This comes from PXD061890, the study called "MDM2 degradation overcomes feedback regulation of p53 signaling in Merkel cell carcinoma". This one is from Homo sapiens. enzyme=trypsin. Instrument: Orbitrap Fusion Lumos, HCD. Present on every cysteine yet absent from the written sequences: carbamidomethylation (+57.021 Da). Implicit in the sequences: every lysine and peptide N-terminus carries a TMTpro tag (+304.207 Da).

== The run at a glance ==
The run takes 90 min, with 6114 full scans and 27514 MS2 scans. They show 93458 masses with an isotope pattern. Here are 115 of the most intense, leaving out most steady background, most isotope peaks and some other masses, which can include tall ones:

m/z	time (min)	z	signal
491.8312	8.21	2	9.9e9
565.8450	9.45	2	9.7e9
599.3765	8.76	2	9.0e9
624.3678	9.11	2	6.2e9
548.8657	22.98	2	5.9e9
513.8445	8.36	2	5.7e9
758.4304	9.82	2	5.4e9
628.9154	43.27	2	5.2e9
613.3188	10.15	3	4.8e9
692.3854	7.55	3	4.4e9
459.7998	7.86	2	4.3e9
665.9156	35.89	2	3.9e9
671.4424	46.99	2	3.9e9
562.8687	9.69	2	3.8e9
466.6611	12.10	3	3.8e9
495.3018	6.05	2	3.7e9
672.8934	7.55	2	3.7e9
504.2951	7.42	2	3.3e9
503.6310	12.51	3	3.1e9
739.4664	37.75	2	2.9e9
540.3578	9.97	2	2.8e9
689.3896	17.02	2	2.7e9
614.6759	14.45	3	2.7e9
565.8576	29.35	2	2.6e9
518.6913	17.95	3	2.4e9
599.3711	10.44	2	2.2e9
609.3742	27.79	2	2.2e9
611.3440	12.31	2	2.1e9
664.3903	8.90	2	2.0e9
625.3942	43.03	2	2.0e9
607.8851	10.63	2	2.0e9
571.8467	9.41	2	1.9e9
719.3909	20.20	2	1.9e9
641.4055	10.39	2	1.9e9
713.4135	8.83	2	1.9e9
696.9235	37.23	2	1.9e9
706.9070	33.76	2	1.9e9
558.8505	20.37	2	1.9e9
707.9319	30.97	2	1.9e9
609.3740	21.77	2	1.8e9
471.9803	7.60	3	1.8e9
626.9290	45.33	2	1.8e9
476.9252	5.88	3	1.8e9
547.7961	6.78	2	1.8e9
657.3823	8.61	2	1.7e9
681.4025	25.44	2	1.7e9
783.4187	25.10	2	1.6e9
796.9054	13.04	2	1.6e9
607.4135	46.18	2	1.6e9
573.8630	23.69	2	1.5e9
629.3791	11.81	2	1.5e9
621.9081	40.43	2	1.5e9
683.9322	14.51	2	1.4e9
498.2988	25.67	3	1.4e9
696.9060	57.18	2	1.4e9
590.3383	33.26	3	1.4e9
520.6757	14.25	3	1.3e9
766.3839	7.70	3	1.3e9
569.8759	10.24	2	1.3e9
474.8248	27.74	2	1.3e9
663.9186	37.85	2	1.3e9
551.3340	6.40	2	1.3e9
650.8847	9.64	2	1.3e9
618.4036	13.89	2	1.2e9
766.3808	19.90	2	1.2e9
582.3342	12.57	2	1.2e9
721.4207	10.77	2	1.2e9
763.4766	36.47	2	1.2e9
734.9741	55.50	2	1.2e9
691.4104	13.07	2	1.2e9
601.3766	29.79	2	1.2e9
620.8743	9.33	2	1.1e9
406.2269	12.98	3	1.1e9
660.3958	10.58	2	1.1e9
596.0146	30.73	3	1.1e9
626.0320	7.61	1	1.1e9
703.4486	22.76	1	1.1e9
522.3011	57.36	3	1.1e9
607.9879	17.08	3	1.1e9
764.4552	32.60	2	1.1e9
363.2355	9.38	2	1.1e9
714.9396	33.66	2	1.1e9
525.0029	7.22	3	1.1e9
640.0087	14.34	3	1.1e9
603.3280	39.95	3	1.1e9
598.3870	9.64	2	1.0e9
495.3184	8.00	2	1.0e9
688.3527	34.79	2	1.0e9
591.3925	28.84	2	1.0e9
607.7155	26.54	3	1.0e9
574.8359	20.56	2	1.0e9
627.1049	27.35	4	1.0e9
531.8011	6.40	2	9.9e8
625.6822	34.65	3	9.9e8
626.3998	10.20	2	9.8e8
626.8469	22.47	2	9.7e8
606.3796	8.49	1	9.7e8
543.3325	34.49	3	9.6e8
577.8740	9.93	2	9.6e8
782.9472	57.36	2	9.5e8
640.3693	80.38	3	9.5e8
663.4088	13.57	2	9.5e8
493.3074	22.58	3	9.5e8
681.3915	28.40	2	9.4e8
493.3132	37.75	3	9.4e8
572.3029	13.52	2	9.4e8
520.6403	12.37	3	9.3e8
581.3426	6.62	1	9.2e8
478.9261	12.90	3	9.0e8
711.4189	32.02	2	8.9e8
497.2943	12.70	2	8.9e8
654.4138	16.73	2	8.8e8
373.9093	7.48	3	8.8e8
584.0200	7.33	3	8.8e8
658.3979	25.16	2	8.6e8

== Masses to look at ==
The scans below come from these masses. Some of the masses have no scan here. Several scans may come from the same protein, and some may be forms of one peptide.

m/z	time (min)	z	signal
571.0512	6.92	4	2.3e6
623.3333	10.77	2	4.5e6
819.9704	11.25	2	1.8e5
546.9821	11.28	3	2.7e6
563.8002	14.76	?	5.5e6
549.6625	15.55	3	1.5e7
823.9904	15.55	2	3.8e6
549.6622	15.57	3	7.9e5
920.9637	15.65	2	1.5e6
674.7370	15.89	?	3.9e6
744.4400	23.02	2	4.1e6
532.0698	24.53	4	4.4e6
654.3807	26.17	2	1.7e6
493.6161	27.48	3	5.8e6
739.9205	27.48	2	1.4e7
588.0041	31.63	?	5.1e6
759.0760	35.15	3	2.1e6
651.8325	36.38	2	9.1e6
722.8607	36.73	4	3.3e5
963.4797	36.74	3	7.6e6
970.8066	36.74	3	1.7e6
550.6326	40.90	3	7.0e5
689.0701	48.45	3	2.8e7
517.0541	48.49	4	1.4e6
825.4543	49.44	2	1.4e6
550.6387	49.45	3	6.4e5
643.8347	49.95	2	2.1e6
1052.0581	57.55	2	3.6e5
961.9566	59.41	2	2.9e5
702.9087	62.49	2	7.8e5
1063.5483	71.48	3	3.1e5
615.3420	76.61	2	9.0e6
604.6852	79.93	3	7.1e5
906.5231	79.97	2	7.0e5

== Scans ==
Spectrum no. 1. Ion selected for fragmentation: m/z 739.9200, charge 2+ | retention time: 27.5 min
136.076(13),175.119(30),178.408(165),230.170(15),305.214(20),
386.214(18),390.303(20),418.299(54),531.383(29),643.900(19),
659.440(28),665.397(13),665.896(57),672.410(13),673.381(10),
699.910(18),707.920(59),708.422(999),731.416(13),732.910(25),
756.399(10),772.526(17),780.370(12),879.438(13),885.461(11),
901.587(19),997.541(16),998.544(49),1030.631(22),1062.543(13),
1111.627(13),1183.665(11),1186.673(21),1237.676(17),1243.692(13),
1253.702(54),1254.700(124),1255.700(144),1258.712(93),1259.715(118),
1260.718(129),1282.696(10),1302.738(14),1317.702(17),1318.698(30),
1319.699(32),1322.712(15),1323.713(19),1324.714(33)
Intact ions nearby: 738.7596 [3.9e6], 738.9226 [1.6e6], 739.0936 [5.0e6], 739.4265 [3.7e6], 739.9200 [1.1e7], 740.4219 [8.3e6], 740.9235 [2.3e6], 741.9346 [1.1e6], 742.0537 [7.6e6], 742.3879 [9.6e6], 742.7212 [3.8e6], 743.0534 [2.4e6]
Assignments:
* 175.119 = y(1)
* 305.214 = tag ion
* 386.214 = y(3)-CH4SO
* 390.303 = a(1)
* 418.299 = b(1)
* 531.383 = b(2)
* 659.440 = b(3)
* 707.920 = precursor-CH4SO^2+
* 756.399 = y(6)-CH4SO
* 772.526 = b(4)
* 997.541 = y(8)-CH4SO
Ranked matches:
1) LLQLQEQM(+15.99)R: fairly high, 90%
Protein: Desmoplakin (DSP, P15924)

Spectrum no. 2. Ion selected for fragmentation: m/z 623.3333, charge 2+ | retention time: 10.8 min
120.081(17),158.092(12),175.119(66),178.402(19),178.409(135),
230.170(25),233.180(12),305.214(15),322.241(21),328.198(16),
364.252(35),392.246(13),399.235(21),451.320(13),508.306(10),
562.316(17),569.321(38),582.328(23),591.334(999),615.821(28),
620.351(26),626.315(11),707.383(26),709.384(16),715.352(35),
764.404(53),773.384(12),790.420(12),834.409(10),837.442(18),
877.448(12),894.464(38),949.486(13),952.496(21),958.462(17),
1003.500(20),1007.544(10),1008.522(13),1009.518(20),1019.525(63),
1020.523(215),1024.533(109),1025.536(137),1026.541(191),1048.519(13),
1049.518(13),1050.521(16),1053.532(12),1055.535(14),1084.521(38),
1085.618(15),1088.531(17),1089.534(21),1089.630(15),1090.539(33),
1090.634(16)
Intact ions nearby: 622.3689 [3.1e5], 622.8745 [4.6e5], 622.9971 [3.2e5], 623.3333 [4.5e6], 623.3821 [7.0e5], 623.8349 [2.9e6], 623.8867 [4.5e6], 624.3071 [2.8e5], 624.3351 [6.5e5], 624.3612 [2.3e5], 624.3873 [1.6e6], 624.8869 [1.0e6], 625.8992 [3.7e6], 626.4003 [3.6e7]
Assignments:
* 120.081 = immonium F
* 158.092 = y(1)-NH3
* 175.119 = y(1)
* 305.214 = tag ion
* 328.198 = y(3)-NH3
* 364.252 = a(1)
* 392.246 = b(1)
* 562.316 = b(3)-CH4SO
* 591.334 = precursor-CH4SO^2+
* 620.351 = y(5)
* 626.315 = b(3)
* 707.383 = y(6)
* 709.384 = b(4)-CH4SO
* 773.384 = b(4)
* 790.420 = y(7)-CH4SO
* 837.442 = b(5)-CH4SO
* 894.464 = b(6)-CH4SO
* 958.462 = b(6)
* 1007.544 = b(7)-CH4SO
* 1053.532 = b(7)-H2O
Ranked matches:
1) SM(+15.99)SFQGIR: fairly high, 90%
Protein: Desmoplakin (DSP, P15924)

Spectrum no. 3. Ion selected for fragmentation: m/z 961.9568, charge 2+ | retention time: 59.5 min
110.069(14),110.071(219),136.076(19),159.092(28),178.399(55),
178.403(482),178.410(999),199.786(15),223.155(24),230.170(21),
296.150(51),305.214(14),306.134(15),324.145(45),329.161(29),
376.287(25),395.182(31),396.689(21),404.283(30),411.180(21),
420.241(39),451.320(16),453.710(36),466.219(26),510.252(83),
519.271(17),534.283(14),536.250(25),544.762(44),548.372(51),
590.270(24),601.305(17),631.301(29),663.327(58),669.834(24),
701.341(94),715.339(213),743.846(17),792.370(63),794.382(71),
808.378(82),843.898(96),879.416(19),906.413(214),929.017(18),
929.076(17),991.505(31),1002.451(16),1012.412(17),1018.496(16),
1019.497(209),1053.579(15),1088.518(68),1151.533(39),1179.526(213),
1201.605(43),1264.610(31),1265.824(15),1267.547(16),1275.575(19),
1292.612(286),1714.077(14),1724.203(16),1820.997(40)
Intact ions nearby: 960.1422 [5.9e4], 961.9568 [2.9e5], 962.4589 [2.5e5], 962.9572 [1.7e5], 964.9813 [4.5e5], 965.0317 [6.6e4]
Assignments:
* 110.071 = immonium H
* 159.092 = immonium W
* 305.214 = tag ion
* 329.161 = int(WAA)
* 395.182 = int(HWA)
* 411.180 = int(CLH)
* 420.241 = b(1)
* 466.219 = int(HWAA)
* 534.283 = b(2)
* 631.301 = y(5)
* 663.327 = b(3)
* 715.339 = b(9)^2+
* 792.370 = b(4)
* 808.378 = b(10)^2+
* 843.898 = b(11)^2+
* 879.416 = b(12)^2+
* 906.413 = b(5)
* 991.505 = a(6)
* 1019.497 = b(6)
* 1151.533 = a(7)
* 1179.526 = b(7)
* 1264.610 = a(8)
* 1275.575 = b(8)-NH3
* 1292.612 = b(8)
Ranked matches:
1) DNEENICLHWAAF: high, 99%
Protein: Histone-lysine N-methyltransferase EHMT1 (EHMT1, Q9H9B1)

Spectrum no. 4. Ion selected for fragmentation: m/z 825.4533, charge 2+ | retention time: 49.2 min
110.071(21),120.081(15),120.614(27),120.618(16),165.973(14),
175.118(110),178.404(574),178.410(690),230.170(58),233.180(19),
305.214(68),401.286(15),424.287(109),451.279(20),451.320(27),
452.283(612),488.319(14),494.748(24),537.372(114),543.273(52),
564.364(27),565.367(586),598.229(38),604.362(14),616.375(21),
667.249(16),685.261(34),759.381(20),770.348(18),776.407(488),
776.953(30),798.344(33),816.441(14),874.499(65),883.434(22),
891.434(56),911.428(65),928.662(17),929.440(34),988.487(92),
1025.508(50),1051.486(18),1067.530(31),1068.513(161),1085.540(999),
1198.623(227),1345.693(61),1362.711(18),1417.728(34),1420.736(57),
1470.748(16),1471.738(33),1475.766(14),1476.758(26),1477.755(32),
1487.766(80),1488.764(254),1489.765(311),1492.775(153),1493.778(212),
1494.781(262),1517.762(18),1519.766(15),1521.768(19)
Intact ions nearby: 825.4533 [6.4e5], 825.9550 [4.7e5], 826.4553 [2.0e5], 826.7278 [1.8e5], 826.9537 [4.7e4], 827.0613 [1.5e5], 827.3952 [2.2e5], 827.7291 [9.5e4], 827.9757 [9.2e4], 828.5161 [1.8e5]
Assignments:
* 120.081 = immonium F
* 175.118 = y(1)
* 305.214 = tag ion
* 401.286 = y(3)
* 424.287 = a(1)
* 452.283 = b(1)
* 488.319 = y(4)
* 494.748 = y(8)^2+
* 537.372 = a(2)
* 543.273 = y(9)^2+
* 565.367 = b(2)
* 598.229 = int(PPDCQ)
* 616.375 = y(5)
* 685.261 = int(PPDCQS)
* 759.381 = y(6)-NH3
* 776.407 = y(6)
* 816.441 = precursor-H2O^2+
* 874.499 = b(5)
* 891.434 = y(7)
* 988.487 = y(8)
* 1067.530 = y(9)-H2O
* 1068.513 = y(9)-NH3
* 1085.540 = y(9)
* 1198.623 = y(10)
* 1362.711 = b(9)
Ranked matches:
1) FIPPDCQSLLR: high, 99%
Protein: Serine/threonine-protein kinase BRSK2 (BRSK2, Q8IWQ3) (or a close relative)

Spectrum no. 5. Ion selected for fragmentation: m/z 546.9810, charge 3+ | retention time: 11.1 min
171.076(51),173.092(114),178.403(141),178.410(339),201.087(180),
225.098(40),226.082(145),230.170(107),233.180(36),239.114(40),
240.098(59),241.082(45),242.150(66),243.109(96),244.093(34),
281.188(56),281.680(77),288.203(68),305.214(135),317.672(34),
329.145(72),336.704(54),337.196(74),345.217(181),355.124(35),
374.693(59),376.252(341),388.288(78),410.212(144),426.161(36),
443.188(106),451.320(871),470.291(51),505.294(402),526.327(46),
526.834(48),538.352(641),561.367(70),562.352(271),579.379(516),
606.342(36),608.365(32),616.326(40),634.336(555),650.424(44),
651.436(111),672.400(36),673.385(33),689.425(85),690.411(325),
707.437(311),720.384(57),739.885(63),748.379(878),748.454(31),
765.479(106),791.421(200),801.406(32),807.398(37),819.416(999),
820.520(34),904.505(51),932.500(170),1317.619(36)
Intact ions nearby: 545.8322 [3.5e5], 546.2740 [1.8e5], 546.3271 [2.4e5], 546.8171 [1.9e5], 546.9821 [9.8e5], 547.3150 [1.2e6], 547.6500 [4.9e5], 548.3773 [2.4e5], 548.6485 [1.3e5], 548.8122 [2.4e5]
Assignments:
* 226.082 = int(EN-H2O)
* 242.150 = int(LQ)
* 244.093 = int(EN)
* 281.680 = y(2)-NH3^2+
* 305.214 = tag ion
* 376.252 = b(1)
* 451.320 = y(1)
* 505.294 = b(2)
* 561.367 = y(2)-H2O
* 562.352 = y(2)-NH3
* 579.379 = y(2)
* 606.342 = a(3)
* 616.326 = b(3)-H2O
* 634.336 = b(3)
* 689.425 = y(3)-H2O
* 690.411 = y(3)-NH3
* 707.437 = y(3)
* 720.384 = a(4)
* 748.379 = b(4)
* 791.421 = a(5)
* 801.406 = b(5)-H2O
* 819.416 = b(5)
* 820.520 = y(4)
* 904.505 = a(6)
* 932.500 = b(6)
Ranked matches:
1) AEENALQQK: high, 99%
Protein: Desmoplakin (DSP, P15924)

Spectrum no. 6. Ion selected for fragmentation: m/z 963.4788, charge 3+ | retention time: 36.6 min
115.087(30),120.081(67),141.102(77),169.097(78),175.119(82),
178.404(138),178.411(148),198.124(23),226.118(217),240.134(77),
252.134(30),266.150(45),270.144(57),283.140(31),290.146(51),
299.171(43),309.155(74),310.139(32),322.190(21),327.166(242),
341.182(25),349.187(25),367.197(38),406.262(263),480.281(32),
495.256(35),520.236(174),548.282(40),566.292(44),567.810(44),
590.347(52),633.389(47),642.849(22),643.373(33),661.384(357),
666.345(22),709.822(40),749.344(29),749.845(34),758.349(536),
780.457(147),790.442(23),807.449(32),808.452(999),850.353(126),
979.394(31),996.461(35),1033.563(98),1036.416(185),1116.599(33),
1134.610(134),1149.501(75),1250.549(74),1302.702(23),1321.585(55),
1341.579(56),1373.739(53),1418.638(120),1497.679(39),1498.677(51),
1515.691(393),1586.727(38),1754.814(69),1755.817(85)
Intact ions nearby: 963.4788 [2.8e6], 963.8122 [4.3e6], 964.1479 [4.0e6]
Assignments:
* 120.081 = immonium F
* 141.102 = int(PA-CO)
* 169.097 = int(PA)
* 175.119 = y(1)
* 198.124 = int(PQ-CO)
* 226.118 = int(PQ)
* 240.134 = int(PAA)
* 252.134 = int(TPA-H2O)
* 266.150 = int(APP)
* 270.144 = int(TPA)
* 290.146 = y(2)
* 309.155 = int(PQT-H2O)
* 327.166 = int(PQT)
* 341.182 = int(TPAA)
* 367.197 = int(PPAT)
* 406.262 = b(1)
* 480.281 = int(PPATL)
* 495.256 = int(PQTPA)
* 520.236 = y(4)
* 566.292 = int(PQTPAA)
* 590.347 = b(3)
* 633.389 = a(4)
* 643.373 = b(4)-H2O
* 661.384 = b(4)
* 709.822 = y(14)^2+
* 749.344 = y(15)-H2O^2+
* 749.845 = y(15)-H2O^2+ isotope
* 758.349 = y(15)^2+
* 780.457 = a(5)
* 790.442 = b(5)-H2O
* 808.452 = b(5)
* 850.353 = y(8)
* 979.394 = y(9)
* 1033.563 = b(7)
* 1036.416 = y(10)
* 1116.599 = b(8)-H2O
* 1134.610 = b(8)
* 1149.501 = y(11)
* 1250.549 = y(12)
* 1302.702 = b(10)
* 1321.585 = y(13)
* 1373.739 = b(11)
* 1418.638 = y(14)
* 1497.679 = y(15)-H2O
* 1498.677 = y(15)-NH3
* 1515.691 = y(15)
* 1586.727 = y(16)
* 1754.814 = y(18)
* 1755.817 = y(18) isotope
Ranked matches:
1) TPSAFPQTPAAPPATLGEGSADTEDR: high, 99%
Protein: Histone-lysine N-methyltransferase EHMT1 (EHMT1, Q9H9B1)

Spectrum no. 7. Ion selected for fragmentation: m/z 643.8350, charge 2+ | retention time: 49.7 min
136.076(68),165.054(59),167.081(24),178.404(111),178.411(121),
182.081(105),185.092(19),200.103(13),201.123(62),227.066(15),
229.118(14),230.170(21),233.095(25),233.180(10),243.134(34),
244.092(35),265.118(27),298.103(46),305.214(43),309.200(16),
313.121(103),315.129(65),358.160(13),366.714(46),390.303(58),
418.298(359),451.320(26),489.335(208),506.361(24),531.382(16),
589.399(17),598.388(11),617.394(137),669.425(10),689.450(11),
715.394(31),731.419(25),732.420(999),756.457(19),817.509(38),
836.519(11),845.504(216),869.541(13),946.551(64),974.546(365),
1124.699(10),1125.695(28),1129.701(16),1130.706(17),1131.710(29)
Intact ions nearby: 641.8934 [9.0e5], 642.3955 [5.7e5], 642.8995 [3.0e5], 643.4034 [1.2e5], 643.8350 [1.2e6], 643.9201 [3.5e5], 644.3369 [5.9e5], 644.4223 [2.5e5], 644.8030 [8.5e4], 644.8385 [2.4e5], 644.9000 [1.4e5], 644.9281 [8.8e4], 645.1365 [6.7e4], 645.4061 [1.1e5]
Assignments:
* 136.076 = immonium Y
* 182.081 = y(1)
* 200.103 = int(AQ)
* 201.123 = int(DL-CO)
* 229.118 = int(DL)
* 243.134 = int(LE)
* 244.092 = int(QD)
* 305.214 = tag ion
* 313.121 = y(2)
* 315.129 = int(AQD)
* 358.160 = int(DLE)
* 390.303 = a(1)
* 418.298 = b(1)
* 489.335 = b(2)
* 589.399 = a(3)
* 617.394 = b(3)
* 715.394 = b(4)-NH3
* 732.420 = b(4)
* 817.509 = a(5)
* 845.504 = b(5)
* 946.551 = a(6)
* 974.546 = b(6)
Ranked matches:
1) IAQDLEMY: high, 99%
Protein: Ezrin (EZR, P15311) (or a close relative)

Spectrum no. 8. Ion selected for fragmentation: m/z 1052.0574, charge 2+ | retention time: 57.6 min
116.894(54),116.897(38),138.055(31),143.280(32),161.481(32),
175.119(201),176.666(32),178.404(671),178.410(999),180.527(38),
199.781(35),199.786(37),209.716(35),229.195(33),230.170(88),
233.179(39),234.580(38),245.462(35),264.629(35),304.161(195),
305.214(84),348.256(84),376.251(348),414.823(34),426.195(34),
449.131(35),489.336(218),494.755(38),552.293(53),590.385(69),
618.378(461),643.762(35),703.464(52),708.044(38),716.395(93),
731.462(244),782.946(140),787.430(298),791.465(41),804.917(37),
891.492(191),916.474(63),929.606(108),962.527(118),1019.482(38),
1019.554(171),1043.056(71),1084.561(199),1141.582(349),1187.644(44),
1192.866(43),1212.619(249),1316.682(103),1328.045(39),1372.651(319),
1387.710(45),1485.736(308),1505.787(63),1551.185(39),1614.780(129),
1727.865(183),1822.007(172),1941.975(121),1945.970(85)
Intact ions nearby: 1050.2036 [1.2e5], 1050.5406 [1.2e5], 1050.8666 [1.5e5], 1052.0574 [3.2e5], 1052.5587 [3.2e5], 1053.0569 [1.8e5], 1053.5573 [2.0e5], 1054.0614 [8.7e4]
Assignments:
* 175.119 = y(1)
* 304.161 = y(2)
* 305.214 = tag ion
* 348.256 = a(1)
* 376.251 = b(1)
* 426.195 = int(PAEAG)
* 489.336 = b(2)
* 590.385 = a(3)
* 618.378 = b(3)
* 703.464 = a(4)
* 716.395 = y(6)
* 731.462 = b(4)
* 787.430 = y(7)
* 891.492 = b(5)
* 916.474 = y(8)
* 962.527 = b(6)
* 1019.554 = b(7)
* 1043.056 = precursor-H2O^2+
* 1084.561 = y(10)
* 1141.582 = y(11)
* 1187.644 = b(9)
* 1212.619 = y(12)
* 1316.682 = b(10)
* 1372.651 = y(13)
* 1387.710 = b(11)
* 1485.736 = y(14)
* 1614.780 = y(15)
* 1727.865 = y(16)
Ranked matches:
1) ALELCAGPAEAGLLEER: high, 99%
Protein: Nanos homolog 1 (NANOS1, Q8WY41)

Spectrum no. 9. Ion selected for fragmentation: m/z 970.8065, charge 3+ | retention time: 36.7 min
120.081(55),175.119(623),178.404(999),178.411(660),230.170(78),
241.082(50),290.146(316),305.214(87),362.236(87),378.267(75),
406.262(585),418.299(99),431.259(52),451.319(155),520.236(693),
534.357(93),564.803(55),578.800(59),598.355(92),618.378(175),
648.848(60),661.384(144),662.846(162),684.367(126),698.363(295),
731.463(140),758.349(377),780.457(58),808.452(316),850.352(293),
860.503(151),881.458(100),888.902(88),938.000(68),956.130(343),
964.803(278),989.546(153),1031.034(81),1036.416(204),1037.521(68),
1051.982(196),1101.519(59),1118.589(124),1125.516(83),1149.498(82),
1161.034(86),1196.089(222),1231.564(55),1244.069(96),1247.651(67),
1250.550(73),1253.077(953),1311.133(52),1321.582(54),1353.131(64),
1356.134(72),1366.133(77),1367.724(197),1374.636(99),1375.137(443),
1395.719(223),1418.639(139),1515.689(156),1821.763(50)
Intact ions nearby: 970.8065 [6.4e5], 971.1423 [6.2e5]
Assignments: no ion series assigned
Ranked matches: unknown

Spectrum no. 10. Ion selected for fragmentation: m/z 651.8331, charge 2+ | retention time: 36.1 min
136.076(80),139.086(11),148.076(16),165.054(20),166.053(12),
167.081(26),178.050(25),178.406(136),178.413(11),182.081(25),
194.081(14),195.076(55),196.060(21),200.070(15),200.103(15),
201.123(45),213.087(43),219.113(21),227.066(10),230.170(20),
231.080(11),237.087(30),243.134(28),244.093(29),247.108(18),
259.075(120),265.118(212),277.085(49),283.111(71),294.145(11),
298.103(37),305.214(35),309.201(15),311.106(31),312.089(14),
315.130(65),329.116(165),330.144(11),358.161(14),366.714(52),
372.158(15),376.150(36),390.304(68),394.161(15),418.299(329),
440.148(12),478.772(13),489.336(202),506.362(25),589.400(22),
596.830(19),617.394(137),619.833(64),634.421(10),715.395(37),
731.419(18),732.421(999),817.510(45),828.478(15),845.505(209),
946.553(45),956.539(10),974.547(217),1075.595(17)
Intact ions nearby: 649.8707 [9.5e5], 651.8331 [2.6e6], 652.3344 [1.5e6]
Relative to scan 7, this peptide measures about 16.00 Da heavier. The peaks in common include scan 7's b(1), b(2), b(3), b(4), b(5), b(6) and y(1). Shifted by that mass: scan 7's y(2) to 329.116.
Assignments:
* 136.076 = immonium Y
* 182.081 = y(1)
* 200.103 = int(AQ)
* 243.134 = int(LE)
* 244.093 = int(QD)
* 259.075 = int(EM(+15.99)-H2O)
* 265.118 = y(2)-CH4SO
* 277.085 = int(EM(+15.99))
* 305.214 = tag ion
* 311.106 = y(2)-H2O
* 315.130 = int(AQD)
* 329.116 = y(2)
* 358.161 = int(DLE)
* 390.304 = a(1)
* 394.161 = y(3)-CH4SO
* 418.299 = b(1)
* 440.148 = y(3)-H2O
* 489.336 = b(2)
* 589.400 = a(3)
* 617.394 = b(3)
* 619.833 = precursor-CH4SO^2+
* 715.395 = b(4)-NH3
* 732.421 = b(4)
* 817.510 = a(5)
* 828.478 = b(5)-NH3
* 845.505 = b(5)
* 946.553 = a(6)
* 956.539 = b(6)-H2O
* 974.547 = b(6)
Ranked matches:
1) IAQDLEM(+15.99)Y: high, 99%
Protein: Ezrin (EZR, P15311) (or a close relative)

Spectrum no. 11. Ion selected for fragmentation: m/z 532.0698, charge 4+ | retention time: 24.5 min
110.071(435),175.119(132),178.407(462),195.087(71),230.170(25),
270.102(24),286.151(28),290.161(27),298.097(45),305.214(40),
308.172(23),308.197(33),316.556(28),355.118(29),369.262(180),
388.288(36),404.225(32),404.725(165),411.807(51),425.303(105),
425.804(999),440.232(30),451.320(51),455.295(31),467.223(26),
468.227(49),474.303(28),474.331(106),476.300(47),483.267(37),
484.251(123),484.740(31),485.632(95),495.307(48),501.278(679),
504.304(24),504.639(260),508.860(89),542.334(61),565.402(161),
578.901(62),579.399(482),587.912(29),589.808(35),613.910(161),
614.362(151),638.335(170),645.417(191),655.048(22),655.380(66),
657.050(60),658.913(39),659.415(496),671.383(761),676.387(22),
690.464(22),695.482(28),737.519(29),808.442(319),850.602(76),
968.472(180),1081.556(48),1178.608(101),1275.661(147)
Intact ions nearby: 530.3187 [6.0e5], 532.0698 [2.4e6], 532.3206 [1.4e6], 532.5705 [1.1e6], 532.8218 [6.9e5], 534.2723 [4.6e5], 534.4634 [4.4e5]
Assignments:
* 110.071 = immonium H
* 175.119 = y(1)
* 195.087 = int(HG)
* 270.102 = int(CH-CO)
* 286.151 = y(2)-NH3
* 298.097 = int(CH)
* 305.214 = tag ion
* 308.172 = int(HGL)
* 308.197 = int(LPP)
* 355.118 = int(CHG)
* 369.262 = b(1)^2+
* 404.225 = y(3)
* 404.725 = y(7)^2+
* 425.804 = b(2)^2+
* 468.227 = int(PPLC)
* 474.331 = b(3)^2+
* 483.267 = y(4)-H2O
* 484.251 = y(4)-NH3
* 484.740 = y(8)^2+
* 485.632 = b(7)^3+
* 501.278 = y(4)
* 504.639 = b(8)^3+
* 542.334 = b(9)^3+
* 579.399 = b(5)^2+
* 589.808 = y(10)^2+
* 614.362 = y(5)
* 638.335 = y(11)^2+
* 659.415 = b(6)^2+
* 671.383 = y(6)
* 737.519 = b(1)
* 808.442 = y(7)
* 850.602 = b(2)
* 968.472 = y(8)
* 1081.556 = y(9)
* 1178.608 = y(10)
* 1275.661 = y(11)
Ranked matches:
1) KLPPLCHGLPTQR: high, 99%
Protein: Thioredoxin-related transmembrane protein 2 (TMX2, Q9Y320)

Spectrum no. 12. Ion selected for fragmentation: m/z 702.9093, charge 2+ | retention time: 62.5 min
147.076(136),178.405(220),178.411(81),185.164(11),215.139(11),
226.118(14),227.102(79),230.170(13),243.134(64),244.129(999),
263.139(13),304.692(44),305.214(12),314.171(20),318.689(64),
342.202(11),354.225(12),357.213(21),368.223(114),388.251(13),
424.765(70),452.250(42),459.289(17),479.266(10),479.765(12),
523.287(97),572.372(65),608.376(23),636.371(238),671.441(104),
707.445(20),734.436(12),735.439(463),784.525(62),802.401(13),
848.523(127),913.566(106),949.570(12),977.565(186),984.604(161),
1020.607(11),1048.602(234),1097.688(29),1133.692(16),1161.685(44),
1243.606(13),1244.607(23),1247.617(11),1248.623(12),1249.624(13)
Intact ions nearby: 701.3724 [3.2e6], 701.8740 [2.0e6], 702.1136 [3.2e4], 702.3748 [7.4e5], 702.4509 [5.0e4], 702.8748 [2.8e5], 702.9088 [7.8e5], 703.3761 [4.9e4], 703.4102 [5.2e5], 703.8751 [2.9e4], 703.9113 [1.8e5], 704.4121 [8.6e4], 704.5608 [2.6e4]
Assignments:
* 147.076 = y(1)
* 215.139 = int(LE-CO)
* 226.118 = y(2)-H2O
* 227.102 = y(2)-NH3
* 243.134 = int(LE)
* 244.129 = y(2)
* 305.214 = tag ion
* 314.171 = int(LEA)
* 342.202 = int(VLE)
* 357.213 = y(3)
* 452.250 = b(1)
* 459.289 = b(2)-CH4SO
* 523.287 = b(2)
* 572.372 = b(3)-CH4SO
* 608.376 = a(3)
* 636.371 = b(3)
* 671.441 = b(4)-CH4SO
* 707.445 = a(4)
* 735.439 = b(4)
* 784.525 = b(5)-CH4SO
* 848.523 = b(5)
* 913.566 = b(6)-CH4SO
* 949.570 = a(6)
* 977.565 = b(6)
* 984.604 = b(7)-CH4SO
* 1020.607 = a(7)
* 1048.602 = b(7)
* 1097.688 = b(8)-CH4SO
* 1133.692 = a(8)
* 1161.685 = b(8)
Ranked matches:
1) M(+15.99)ALVLEALPQ: high, 99%
Protein: Flotillin-2 (FLOT2, Q14254)

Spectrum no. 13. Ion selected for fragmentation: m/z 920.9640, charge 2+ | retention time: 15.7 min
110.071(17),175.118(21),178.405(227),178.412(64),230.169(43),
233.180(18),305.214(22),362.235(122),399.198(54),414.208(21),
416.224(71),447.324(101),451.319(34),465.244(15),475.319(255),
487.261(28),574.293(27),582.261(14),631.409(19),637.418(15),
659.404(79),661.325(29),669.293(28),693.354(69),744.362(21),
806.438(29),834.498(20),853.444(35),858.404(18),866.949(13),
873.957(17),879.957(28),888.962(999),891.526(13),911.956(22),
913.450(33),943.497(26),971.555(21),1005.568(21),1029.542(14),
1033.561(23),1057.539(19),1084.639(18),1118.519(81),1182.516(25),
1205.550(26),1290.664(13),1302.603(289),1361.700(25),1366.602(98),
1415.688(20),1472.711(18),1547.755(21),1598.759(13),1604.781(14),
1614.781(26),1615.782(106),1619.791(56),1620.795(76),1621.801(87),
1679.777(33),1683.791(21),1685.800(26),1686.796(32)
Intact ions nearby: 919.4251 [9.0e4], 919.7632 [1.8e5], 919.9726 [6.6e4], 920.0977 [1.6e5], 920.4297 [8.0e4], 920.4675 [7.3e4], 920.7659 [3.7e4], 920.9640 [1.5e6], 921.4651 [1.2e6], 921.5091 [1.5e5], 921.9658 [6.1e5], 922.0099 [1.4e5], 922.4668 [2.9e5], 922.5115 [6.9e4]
Assignments:
* 175.118 = y(1)
* 305.214 = tag ion
* 362.235 = b(1)
* 399.198 = y(4)-NH3
* 416.224 = y(4)
* 447.324 = a(2)
* 475.319 = b(2)
* 487.261 = y(5)
* 574.293 = y(6)
* 631.409 = a(4)
* 659.404 = b(4)
* 661.325 = y(7)
* 744.362 = y(8)-CH4SO
* 858.404 = y(9)-CH4SO
* 888.962 = precursor-CH4SO^2+
* 911.956 = precursor-H2O^2+
* 1005.568 = a(7)
* 1033.561 = b(7)
* 1118.519 = y(11)-CH4SO
* 1182.516 = y(11)
* 1205.550 = y(12)-CH4SO
* 1290.664 = b(10)-CH4SO
* 1302.603 = y(13)-CH4SO
* 1361.700 = b(11)-CH4SO
* 1366.602 = y(13)
* 1415.688 = y(14)-CH4SO
Ranked matches:
1) GLPSPYNM(+15.99)SSAPGSR: high, 99%
Protein: Desmoplakin (DSP, P15924)

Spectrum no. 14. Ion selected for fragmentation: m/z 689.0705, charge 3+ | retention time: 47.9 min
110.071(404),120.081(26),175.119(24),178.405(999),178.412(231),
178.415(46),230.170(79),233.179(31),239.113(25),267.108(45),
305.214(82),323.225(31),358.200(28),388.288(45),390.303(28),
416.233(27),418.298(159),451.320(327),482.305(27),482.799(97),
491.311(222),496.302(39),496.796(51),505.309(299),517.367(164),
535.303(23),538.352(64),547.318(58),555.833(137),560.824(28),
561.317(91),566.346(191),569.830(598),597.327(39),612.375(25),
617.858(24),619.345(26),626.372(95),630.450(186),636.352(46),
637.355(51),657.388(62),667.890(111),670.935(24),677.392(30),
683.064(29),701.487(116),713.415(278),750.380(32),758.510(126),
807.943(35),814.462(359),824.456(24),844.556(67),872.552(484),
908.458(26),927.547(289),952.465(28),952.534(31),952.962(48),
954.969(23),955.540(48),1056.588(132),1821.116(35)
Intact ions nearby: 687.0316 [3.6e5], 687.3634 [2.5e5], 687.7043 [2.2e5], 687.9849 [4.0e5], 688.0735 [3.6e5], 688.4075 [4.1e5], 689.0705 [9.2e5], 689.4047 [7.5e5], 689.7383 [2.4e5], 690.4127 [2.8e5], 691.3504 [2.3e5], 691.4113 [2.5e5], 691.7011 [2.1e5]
Assignments:
* 110.071 = immonium H
* 120.081 = immonium F
* 239.113 = int(HE-CO)
* 267.108 = int(HE)
* 305.214 = tag ion
* 390.303 = a(1)
* 418.298 = b(1)
* 451.320 = y(1)
* 496.302 = b(7)-H2O^2+
* 496.796 = b(7)-NH3^2+
* 505.309 = b(7)^2+
* 517.367 = b(2)
* 560.824 = b(8)-H2O^2+
* 561.317 = b(8)-NH3^2+
* 566.346 = y(2)
* 569.830 = b(8)^2+
* 597.327 = y(7)^2+
* 617.858 = b(9)-NH3^2+
* 626.372 = b(9)^2+
* 630.450 = b(3)
* 667.890 = b(10)-H2O^2+
* 683.064 = precursor-H2O^3+
* 701.487 = b(4)
* 713.415 = y(3)
* 758.510 = b(5)
* 807.943 = b(12)^2+
* 814.462 = y(4)
* 824.456 = y(12)^2+
* 844.556 = a(6)
* 872.552 = b(6)
* 927.547 = y(5)
* 1056.588 = y(6)
Ranked matches:
1) IVIAGNHELTFDK: high, 99%
Protein: Metallophosphoesterase MPPED2 (MPPED2, Q15777)

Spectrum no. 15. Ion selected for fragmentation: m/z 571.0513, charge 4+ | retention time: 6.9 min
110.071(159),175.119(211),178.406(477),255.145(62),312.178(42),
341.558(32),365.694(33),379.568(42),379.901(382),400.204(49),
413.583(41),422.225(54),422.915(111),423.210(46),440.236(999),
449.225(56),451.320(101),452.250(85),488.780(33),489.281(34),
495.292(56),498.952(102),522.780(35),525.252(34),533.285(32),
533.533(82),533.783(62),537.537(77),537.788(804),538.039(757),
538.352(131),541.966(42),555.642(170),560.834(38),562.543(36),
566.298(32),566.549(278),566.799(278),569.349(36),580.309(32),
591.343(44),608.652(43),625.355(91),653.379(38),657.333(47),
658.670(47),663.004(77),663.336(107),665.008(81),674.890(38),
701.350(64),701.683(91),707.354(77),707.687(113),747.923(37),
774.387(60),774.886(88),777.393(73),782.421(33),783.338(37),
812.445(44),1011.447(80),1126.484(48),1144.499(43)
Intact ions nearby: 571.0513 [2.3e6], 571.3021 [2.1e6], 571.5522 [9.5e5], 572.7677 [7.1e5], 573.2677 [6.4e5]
Assignments:
* 110.071 = immonium H
* 175.119 = y(1)
* 312.178 = y(2)
* 341.558 = b(3)^3+
* 379.901 = b(4)^3+
* 422.225 = y(3)-H2O
* 422.915 = b(5)^3+
* 423.210 = y(3)-NH3
* 440.236 = y(3)
* 498.952 = b(7)^3+
* 541.966 = b(8)^3+
* 560.834 = b(4)-NH3^2+
* 566.549 = precursor-H2O^4+
* 566.799 = precursor-NH3^4+
* 569.349 = b(4)^2+
* 625.355 = b(5)-NH3^2+
* 674.890 = b(6)-NH3^2+
* 747.923 = b(7)^2+
* 812.445 = b(8)^2+
* 1126.484 = y(8)-H2O
* 1144.499 = y(8)
Ranked matches:
1) RKEDEVEEW(+31.99)QHR: fairly high, 90%
Protein: Ezrin (EZR, P15311)

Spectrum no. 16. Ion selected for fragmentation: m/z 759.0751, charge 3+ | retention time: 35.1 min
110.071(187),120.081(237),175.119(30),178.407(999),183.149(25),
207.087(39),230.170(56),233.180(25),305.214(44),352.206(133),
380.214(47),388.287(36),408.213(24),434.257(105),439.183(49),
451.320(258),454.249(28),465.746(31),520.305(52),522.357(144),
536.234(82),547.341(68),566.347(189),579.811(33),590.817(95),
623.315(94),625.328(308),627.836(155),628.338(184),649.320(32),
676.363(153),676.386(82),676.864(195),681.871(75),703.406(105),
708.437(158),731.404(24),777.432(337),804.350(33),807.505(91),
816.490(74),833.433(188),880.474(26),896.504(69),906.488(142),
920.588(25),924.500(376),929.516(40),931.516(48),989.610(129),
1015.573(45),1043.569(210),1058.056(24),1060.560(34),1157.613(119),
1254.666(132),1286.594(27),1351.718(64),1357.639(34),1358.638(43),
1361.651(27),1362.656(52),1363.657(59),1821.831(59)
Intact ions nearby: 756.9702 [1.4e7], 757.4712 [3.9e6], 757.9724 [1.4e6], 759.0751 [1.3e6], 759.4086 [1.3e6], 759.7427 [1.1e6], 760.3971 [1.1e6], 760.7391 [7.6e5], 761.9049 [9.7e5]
Assignments:
* 110.071 = immonium H
* 120.081 = immonium F
* 305.214 = tag ion
* 352.206 = y(3)^2+
* 434.257 = b(1)
* 439.183 = int(PPED)
* 451.320 = y(1)
* 536.234 = int(PPPED)
* 547.341 = b(2)
* 566.347 = y(2)
* 627.836 = y(8)^2+
* 628.338 = y(8)^2+ isotope
* 649.320 = int(PPPEDL)
* 676.363 = y(9)^2+
* 676.386 = b(3)
* 676.864 = y(9)^2+ isotope
* 703.406 = y(3)
* 777.432 = b(4)
* 816.490 = y(4)
* 896.504 = a(5)
* 906.488 = b(5)-H2O
* 924.500 = b(5)
* 931.516 = y(5)
* 1060.560 = y(6)
* 1157.613 = y(7)
* 1254.666 = y(8)
* 1351.718 = y(9)
Ranked matches:
1) ELETFPPPEDLHDK: high, 99%
Protein: Protein diaphanous homolog 3 (DIAPH3, Q9NSV4)

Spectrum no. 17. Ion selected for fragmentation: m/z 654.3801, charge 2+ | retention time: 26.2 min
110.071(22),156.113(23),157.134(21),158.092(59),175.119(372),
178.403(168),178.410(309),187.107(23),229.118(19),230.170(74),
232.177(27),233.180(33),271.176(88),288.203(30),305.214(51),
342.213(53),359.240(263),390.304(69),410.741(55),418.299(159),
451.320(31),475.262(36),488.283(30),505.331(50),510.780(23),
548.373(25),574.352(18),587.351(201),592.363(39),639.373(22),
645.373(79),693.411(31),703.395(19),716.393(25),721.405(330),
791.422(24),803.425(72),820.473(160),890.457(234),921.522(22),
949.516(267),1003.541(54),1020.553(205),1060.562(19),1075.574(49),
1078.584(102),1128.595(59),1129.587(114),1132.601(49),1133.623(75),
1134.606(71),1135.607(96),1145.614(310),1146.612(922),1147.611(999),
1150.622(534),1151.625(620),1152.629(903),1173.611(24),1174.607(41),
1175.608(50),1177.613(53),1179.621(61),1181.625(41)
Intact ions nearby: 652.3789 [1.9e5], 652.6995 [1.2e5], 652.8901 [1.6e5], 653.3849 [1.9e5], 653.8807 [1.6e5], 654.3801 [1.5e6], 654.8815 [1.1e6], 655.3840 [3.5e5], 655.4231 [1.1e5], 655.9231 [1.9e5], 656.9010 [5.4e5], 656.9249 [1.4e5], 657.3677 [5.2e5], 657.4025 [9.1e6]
Assignments:
* 158.092 = y(1)-NH3
* 175.119 = y(1)
* 271.176 = y(2)-NH3
* 288.203 = y(2)
* 305.214 = tag ion
* 342.213 = y(3)-NH3
* 359.240 = y(3)
* 390.304 = a(1)
* 418.299 = b(1)
* 488.283 = y(4)
* 505.331 = b(2)
* 574.352 = b(3)-H2O
* 587.351 = y(5)
* 592.363 = b(3)
* 645.373 = precursor-H2O^2+
* 693.411 = a(4)
* 703.395 = b(4)-H2O
* 716.393 = y(6)
* 721.405 = b(4)
* 803.425 = y(7)
* 820.473 = b(5)
* 890.457 = y(8)
* 921.522 = a(6)
* 949.516 = b(6)
* 1020.553 = b(7)
Ranked matches:
1) LSSEVEALR: high, 99%
Protein: Desmoplakin (DSP, P15924)

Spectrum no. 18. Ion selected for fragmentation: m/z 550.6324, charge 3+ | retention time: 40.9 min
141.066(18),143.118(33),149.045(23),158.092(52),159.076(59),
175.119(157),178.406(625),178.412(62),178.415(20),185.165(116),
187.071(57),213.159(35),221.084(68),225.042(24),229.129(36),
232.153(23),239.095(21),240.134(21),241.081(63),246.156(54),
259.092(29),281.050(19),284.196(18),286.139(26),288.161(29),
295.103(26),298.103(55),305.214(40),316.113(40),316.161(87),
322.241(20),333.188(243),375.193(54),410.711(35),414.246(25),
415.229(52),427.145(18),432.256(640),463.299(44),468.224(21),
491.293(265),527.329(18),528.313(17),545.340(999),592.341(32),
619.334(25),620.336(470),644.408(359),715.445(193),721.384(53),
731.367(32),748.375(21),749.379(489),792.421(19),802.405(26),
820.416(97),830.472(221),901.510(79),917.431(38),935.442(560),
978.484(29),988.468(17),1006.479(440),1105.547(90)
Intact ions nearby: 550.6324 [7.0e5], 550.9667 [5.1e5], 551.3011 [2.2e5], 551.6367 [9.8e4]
Assignments:
* 141.066 = int(SA-H2O)
* 158.092 = y(1)-NH3
* 159.076 = int(SA)
* 175.119 = y(1)
* 185.165 = int(VI-CO)
* 187.071 = int(AD)
* 213.159 = int(VI)
* 229.129 = y(2)-NH3
* 241.081 = int(EE-H2O)
* 246.156 = y(2)
* 259.092 = int(EE)
* 284.196 = int(AVI)
* 286.139 = int(DAV)
* 298.103 = int(EAD-H2O)
* 305.214 = tag ion
* 316.113 = int(EAD)
* 316.161 = y(3)-NH3
* 333.188 = y(3)
* 414.246 = y(4)-H2O
* 415.229 = y(4)-NH3
* 432.256 = y(4)
* 463.299 = a(1)
* 491.293 = b(1)
* 527.329 = y(5)-H2O
* 528.313 = y(5)-NH3
* 545.340 = y(5)
* 592.341 = a(2)
* 620.336 = b(2)
* 644.408 = y(6)
* 715.445 = y(7)
* 721.384 = a(3)
* 731.367 = b(3)-H2O
* 749.379 = b(3)
* 792.421 = a(4)
* 802.405 = b(4)-H2O
* 820.416 = b(4)
* 830.472 = y(8)
* 901.510 = y(9)
* 917.431 = b(5)-H2O
* 935.442 = b(5)
* 978.484 = a(6)
* 988.468 = b(6)-H2O
* 1006.479 = b(6)
* 1105.547 = b(7)
Ranked matches:
1) WEEADAVIVSAR: high, 99%
Protein: Ceramide synthase (TLCD3B, Q71RH2)

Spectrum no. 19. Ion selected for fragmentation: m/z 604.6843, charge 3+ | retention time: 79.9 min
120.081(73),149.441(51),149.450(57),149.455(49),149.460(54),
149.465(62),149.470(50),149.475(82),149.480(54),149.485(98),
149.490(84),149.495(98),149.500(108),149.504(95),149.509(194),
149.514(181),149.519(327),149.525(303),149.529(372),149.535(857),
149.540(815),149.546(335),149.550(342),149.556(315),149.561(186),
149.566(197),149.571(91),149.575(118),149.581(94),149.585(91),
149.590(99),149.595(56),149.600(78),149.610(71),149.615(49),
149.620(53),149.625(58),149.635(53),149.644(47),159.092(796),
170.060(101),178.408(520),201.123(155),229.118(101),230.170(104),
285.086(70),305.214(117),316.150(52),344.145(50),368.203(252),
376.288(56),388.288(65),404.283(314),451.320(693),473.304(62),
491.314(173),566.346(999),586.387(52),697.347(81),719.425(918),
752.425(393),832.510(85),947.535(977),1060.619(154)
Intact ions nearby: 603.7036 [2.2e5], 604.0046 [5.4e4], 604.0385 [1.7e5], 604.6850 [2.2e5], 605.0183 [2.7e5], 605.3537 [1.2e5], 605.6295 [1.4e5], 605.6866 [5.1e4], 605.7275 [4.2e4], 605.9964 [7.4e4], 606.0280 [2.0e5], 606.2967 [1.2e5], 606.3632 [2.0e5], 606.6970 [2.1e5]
Assignments:
* 159.092 = immonium W
* 201.123 = int(SL)
* 229.118 = int(LD)
* 305.214 = tag ion
* 316.150 = int(SLD)
* 344.145 = int(DID)
* 368.203 = y(3)-NH3^2+
* 376.288 = a(1)
* 404.283 = b(1)
* 451.320 = y(1)
* 473.304 = b(2)-H2O
* 491.314 = b(2)
* 566.346 = y(2)
* 586.387 = b(3)-H2O
* 719.425 = b(4)
* 752.425 = y(3)
* 832.510 = b(5)
* 947.535 = b(6)
* 1060.619 = b(7)
Ranked matches:
1) VSLDIDLWDK: high, 99%
Protein: Retinoic acid receptor alpha (RARA, P10276)

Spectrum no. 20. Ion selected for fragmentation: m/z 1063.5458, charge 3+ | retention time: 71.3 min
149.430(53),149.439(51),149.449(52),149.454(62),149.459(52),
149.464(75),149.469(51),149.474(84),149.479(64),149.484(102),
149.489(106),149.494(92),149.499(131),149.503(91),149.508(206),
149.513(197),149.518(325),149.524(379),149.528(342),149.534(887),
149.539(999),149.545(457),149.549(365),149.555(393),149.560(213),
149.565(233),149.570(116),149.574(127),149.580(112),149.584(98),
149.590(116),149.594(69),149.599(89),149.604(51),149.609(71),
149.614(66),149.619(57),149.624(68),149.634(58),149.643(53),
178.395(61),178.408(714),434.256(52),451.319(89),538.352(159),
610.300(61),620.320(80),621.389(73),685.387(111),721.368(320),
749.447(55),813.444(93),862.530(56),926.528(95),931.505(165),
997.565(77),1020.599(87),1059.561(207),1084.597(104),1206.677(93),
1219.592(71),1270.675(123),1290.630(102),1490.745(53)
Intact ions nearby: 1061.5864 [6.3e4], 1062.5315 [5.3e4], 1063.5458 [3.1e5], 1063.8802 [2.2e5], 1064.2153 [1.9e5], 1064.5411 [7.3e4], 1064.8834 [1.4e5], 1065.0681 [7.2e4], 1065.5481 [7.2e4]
Assignments:
* 434.256 = b(1)
* 451.319 = y(1)
* 538.352 = y(2)
* 620.320 = b(3)
* 621.389 = y(3)-CH4SO
* 685.387 = y(3)
* 721.368 = b(4)
* 749.447 = y(4)-CH4SO
* 813.444 = y(4)
* 862.530 = y(5)-CH4SO
* 926.528 = y(5)
* 931.505 = b(6)
* 997.565 = y(6)
* 1020.599 = y(7)-CH4SO
* 1059.561 = b(7)
* 1084.597 = y(7)
* 1206.677 = y(8)-CH4SO
* 1219.592 = b(8)
* 1270.675 = y(8)
* 1290.630 = b(9)
* 1490.745 = b(11)
Ranked matches:
1) EGETPLQCASLNSQVWSALQM(+15.99)SK: high, 99%
Protein: Histone-lysine N-methyltransferase EHMT1 (EHMT1, Q9H9B1)

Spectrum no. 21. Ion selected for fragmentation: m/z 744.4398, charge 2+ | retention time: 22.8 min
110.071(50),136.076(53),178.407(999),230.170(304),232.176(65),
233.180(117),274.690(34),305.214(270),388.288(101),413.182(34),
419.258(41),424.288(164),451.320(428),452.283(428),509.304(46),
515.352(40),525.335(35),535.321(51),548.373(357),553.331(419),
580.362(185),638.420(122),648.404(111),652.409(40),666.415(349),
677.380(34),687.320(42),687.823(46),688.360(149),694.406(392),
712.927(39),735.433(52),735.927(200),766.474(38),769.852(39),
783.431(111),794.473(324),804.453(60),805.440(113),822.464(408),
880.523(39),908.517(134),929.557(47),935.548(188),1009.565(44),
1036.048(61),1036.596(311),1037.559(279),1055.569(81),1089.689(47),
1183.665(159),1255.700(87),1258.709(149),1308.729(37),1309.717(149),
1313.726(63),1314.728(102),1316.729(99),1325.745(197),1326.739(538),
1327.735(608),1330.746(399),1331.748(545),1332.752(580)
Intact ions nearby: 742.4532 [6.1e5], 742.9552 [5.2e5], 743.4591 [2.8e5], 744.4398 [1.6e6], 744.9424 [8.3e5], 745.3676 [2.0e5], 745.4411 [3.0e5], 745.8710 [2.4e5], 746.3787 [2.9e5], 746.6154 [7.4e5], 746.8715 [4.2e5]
Assignments:
* 305.214 = tag ion
* 424.288 = a(1)
* 451.320 = y(1)
* 452.283 = b(1)
* 525.335 = a(2)
* 535.321 = b(2)-H2O
* 553.331 = b(2)
* 580.362 = y(2)
* 638.420 = a(3)
* 648.404 = b(3)-H2O
* 666.415 = b(3)
* 677.380 = y(3)-NH3
* 694.406 = y(3)
* 735.433 = precursor-H2O^2+
* 735.927 = precursor-NH3^2+
* 766.474 = a(4)
* 794.473 = b(4)
* 804.453 = y(4)-H2O
* 805.440 = y(4)-NH3
* 822.464 = y(4)
* 880.523 = a(5)
* 908.517 = b(5)
* 935.548 = y(5)
* 1009.565 = a(6)
* 1036.596 = y(6)
* 1037.559 = b(6)
Ranked matches:
1) FTIQNEK: high, 99%
Protein: Phospholipid scramblase 1 (PLSCR1, O15162)

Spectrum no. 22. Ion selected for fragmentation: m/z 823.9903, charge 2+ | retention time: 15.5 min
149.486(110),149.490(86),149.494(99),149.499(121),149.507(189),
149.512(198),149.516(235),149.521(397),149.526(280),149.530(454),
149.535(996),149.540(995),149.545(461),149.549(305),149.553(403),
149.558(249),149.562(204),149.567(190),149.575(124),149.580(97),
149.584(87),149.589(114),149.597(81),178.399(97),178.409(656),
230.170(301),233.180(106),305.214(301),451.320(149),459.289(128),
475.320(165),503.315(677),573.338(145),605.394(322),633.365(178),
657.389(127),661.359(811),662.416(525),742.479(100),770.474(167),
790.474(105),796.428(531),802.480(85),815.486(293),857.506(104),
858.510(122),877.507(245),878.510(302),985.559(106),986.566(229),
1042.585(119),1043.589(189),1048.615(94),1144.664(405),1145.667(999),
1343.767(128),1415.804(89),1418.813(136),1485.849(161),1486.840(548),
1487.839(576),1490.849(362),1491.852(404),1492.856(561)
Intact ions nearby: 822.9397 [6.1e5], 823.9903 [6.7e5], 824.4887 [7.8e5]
Assignments:
* 305.214 = tag ion
* 451.320 = y(1)
* 475.320 = a(2)
* 503.315 = b(2)
* 605.394 = y(3)
* 657.389 = b(4)
* 662.416 = y(4)
* 742.479 = a(5)
* 770.474 = b(5)
* 790.474 = y(5)
* 857.506 = b(6)
* 877.507 = y(6)
* 985.559 = b(7)
* 1042.585 = b(8)
* 1144.664 = y(9)
Ranked matches:
1) PTPGLSQGPGK: high, 99%
Protein: Histone-lysine N-methyltransferase EHMT1 (EHMT1, Q9H9B1)

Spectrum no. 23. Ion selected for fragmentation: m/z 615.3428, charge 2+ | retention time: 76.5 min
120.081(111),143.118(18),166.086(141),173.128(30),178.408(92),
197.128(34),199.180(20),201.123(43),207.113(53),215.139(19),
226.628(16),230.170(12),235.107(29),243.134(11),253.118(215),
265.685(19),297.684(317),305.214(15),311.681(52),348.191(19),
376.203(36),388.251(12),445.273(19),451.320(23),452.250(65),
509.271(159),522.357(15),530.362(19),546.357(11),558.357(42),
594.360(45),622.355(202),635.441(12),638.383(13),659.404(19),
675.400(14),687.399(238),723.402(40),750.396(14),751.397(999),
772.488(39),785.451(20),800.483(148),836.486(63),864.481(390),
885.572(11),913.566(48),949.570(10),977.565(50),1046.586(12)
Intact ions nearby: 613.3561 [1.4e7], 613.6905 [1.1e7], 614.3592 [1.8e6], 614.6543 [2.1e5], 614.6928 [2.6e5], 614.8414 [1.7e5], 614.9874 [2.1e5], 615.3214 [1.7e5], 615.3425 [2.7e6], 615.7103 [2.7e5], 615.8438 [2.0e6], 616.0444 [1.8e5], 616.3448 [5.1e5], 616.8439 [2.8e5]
Assignments:
* 120.081 = immonium F
* 166.086 = y(1)
* 173.128 = int(LS-CO)
* 201.123 = int(LS)
* 215.139 = int(IE-CO)
* 235.107 = y(2)-H2O
* 243.134 = int(IE)
* 253.118 = y(2)
* 305.214 = tag ion
* 348.191 = y(3)-H2O
* 445.273 = b(2)-CH4SO
* 452.250 = b(1)
* 509.271 = b(2)
* 558.357 = b(3)-CH4SO
* 594.360 = a(3)
* 622.355 = b(3)
* 687.399 = b(4)-CH4SO
* 723.402 = a(4)
* 751.397 = b(4)
* 800.483 = b(5)-CH4SO
* 836.486 = a(5)
* 864.481 = b(5)
* 913.566 = b(6)-CH4SO
* 949.570 = a(6)
* 977.565 = b(6)
* 1046.586 = b(7)-H2O
Ranked matches:
1) M(+15.99)GIEILSF: high, 99%
Protein: Flotillin-2 (FLOT2, Q14254)

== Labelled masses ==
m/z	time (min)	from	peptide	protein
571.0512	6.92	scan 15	RKEDEVEEW(+31.99)QHR	EZR
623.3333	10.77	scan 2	SM(+15.99)SFQGIR	DSP
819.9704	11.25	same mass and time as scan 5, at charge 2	AEENALQQK	DSP
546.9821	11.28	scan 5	AEENALQQK	DSP
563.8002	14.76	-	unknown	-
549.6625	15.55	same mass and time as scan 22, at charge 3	PTPGLSQGPGK	EHMT1
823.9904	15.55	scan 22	PTPGLSQGPGK	EHMT1
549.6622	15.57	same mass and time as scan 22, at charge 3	PTPGLSQGPGK	EHMT1
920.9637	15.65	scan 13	GLPSPYNM(+15.99)SSAPGSR	DSP
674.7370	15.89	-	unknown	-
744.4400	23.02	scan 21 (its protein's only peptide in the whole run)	FTIQNEK	PLSCR1 (rests on one peptide)
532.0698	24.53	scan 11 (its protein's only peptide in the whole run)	KLPPLCHGLPTQR	TMX2 (rests on one peptide)
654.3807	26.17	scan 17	LSSEVEALR	DSP
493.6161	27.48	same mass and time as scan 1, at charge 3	LLQLQEQM(+15.99)R	DSP
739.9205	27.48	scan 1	LLQLQEQM(+15.99)R	DSP
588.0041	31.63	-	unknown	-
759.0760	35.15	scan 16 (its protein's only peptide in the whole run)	ELETFPPPEDLHDK	DIAPH3 (rests on one peptide)
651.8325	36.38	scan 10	IAQDLEM(+15.99)Y	EZR (or a close relative)
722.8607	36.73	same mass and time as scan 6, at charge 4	TPSAFPQTPAAPPATLGEGSADTEDR	EHMT1
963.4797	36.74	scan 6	TPSAFPQTPAAPPATLGEGSADTEDR	EHMT1
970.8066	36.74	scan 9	unknown	-
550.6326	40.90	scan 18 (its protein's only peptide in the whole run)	WEEADAVIVSAR	TLCD3B (rests on one peptide)
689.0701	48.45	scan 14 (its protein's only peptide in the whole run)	IVIAGNHELTFDK	MPPED2 (rests on one peptide)
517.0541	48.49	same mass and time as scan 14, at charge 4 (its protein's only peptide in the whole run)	IVIAGNHELTFDK	MPPED2 (rests on one peptide)
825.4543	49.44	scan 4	FIPPDCQSLLR	BRSK2 (or a close relative)
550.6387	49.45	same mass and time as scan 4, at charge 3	FIPPDCQSLLR	BRSK2 (or a close relative)
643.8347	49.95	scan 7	IAQDLEMY	EZR (or a close relative)
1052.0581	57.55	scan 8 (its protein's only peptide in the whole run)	ALELCAGPAEAGLLEER	NANOS1 (rests on one peptide)
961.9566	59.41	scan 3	DNEENICLHWAAF	EHMT1
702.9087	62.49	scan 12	M(+15.99)ALVLEALPQ	FLOT2
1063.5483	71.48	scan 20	EGETPLQCASLNSQVWSALQM(+15.99)SK	EHMT1
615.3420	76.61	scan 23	M(+15.99)GIEILSF	FLOT2
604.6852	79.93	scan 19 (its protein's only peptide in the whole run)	VSLDIDLWDK	RARA (rests on one peptide)
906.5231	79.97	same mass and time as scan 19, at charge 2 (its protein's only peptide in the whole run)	VSLDIDLWDK	RARA (rests on one peptide)

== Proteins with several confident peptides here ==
- Scans 1, 2, 5, 13 and 17: 5 peptides of Desmoplakin (DSP, P15924). These scans cover residues 142-150, 1270-1278, 1657-1665, 2207-2214 and 2812-2826 of its 2871 residues.
- Scans 3, 6, 20 and 22: 4 peptides of Histone-lysine N-methyltransferase EHMT1 (EHMT1, Q9H9B1). These scans cover residues 164-189, 707-717, 903-915 and 971-993 of its 1298 residues.
- Scans 7, 10 and 15: 2 peptides of Ezrin (EZR, P15311). These scans cover residues 194-201 and 437-448 of its 586 residues. 1 of the peptides could also come from a close relative.
- Scans 12 and 23: 2 peptides of Flotillin-2 (FLOT2, Q14254). These scans cover residues 145-152 and 357-366 of its 428 residues.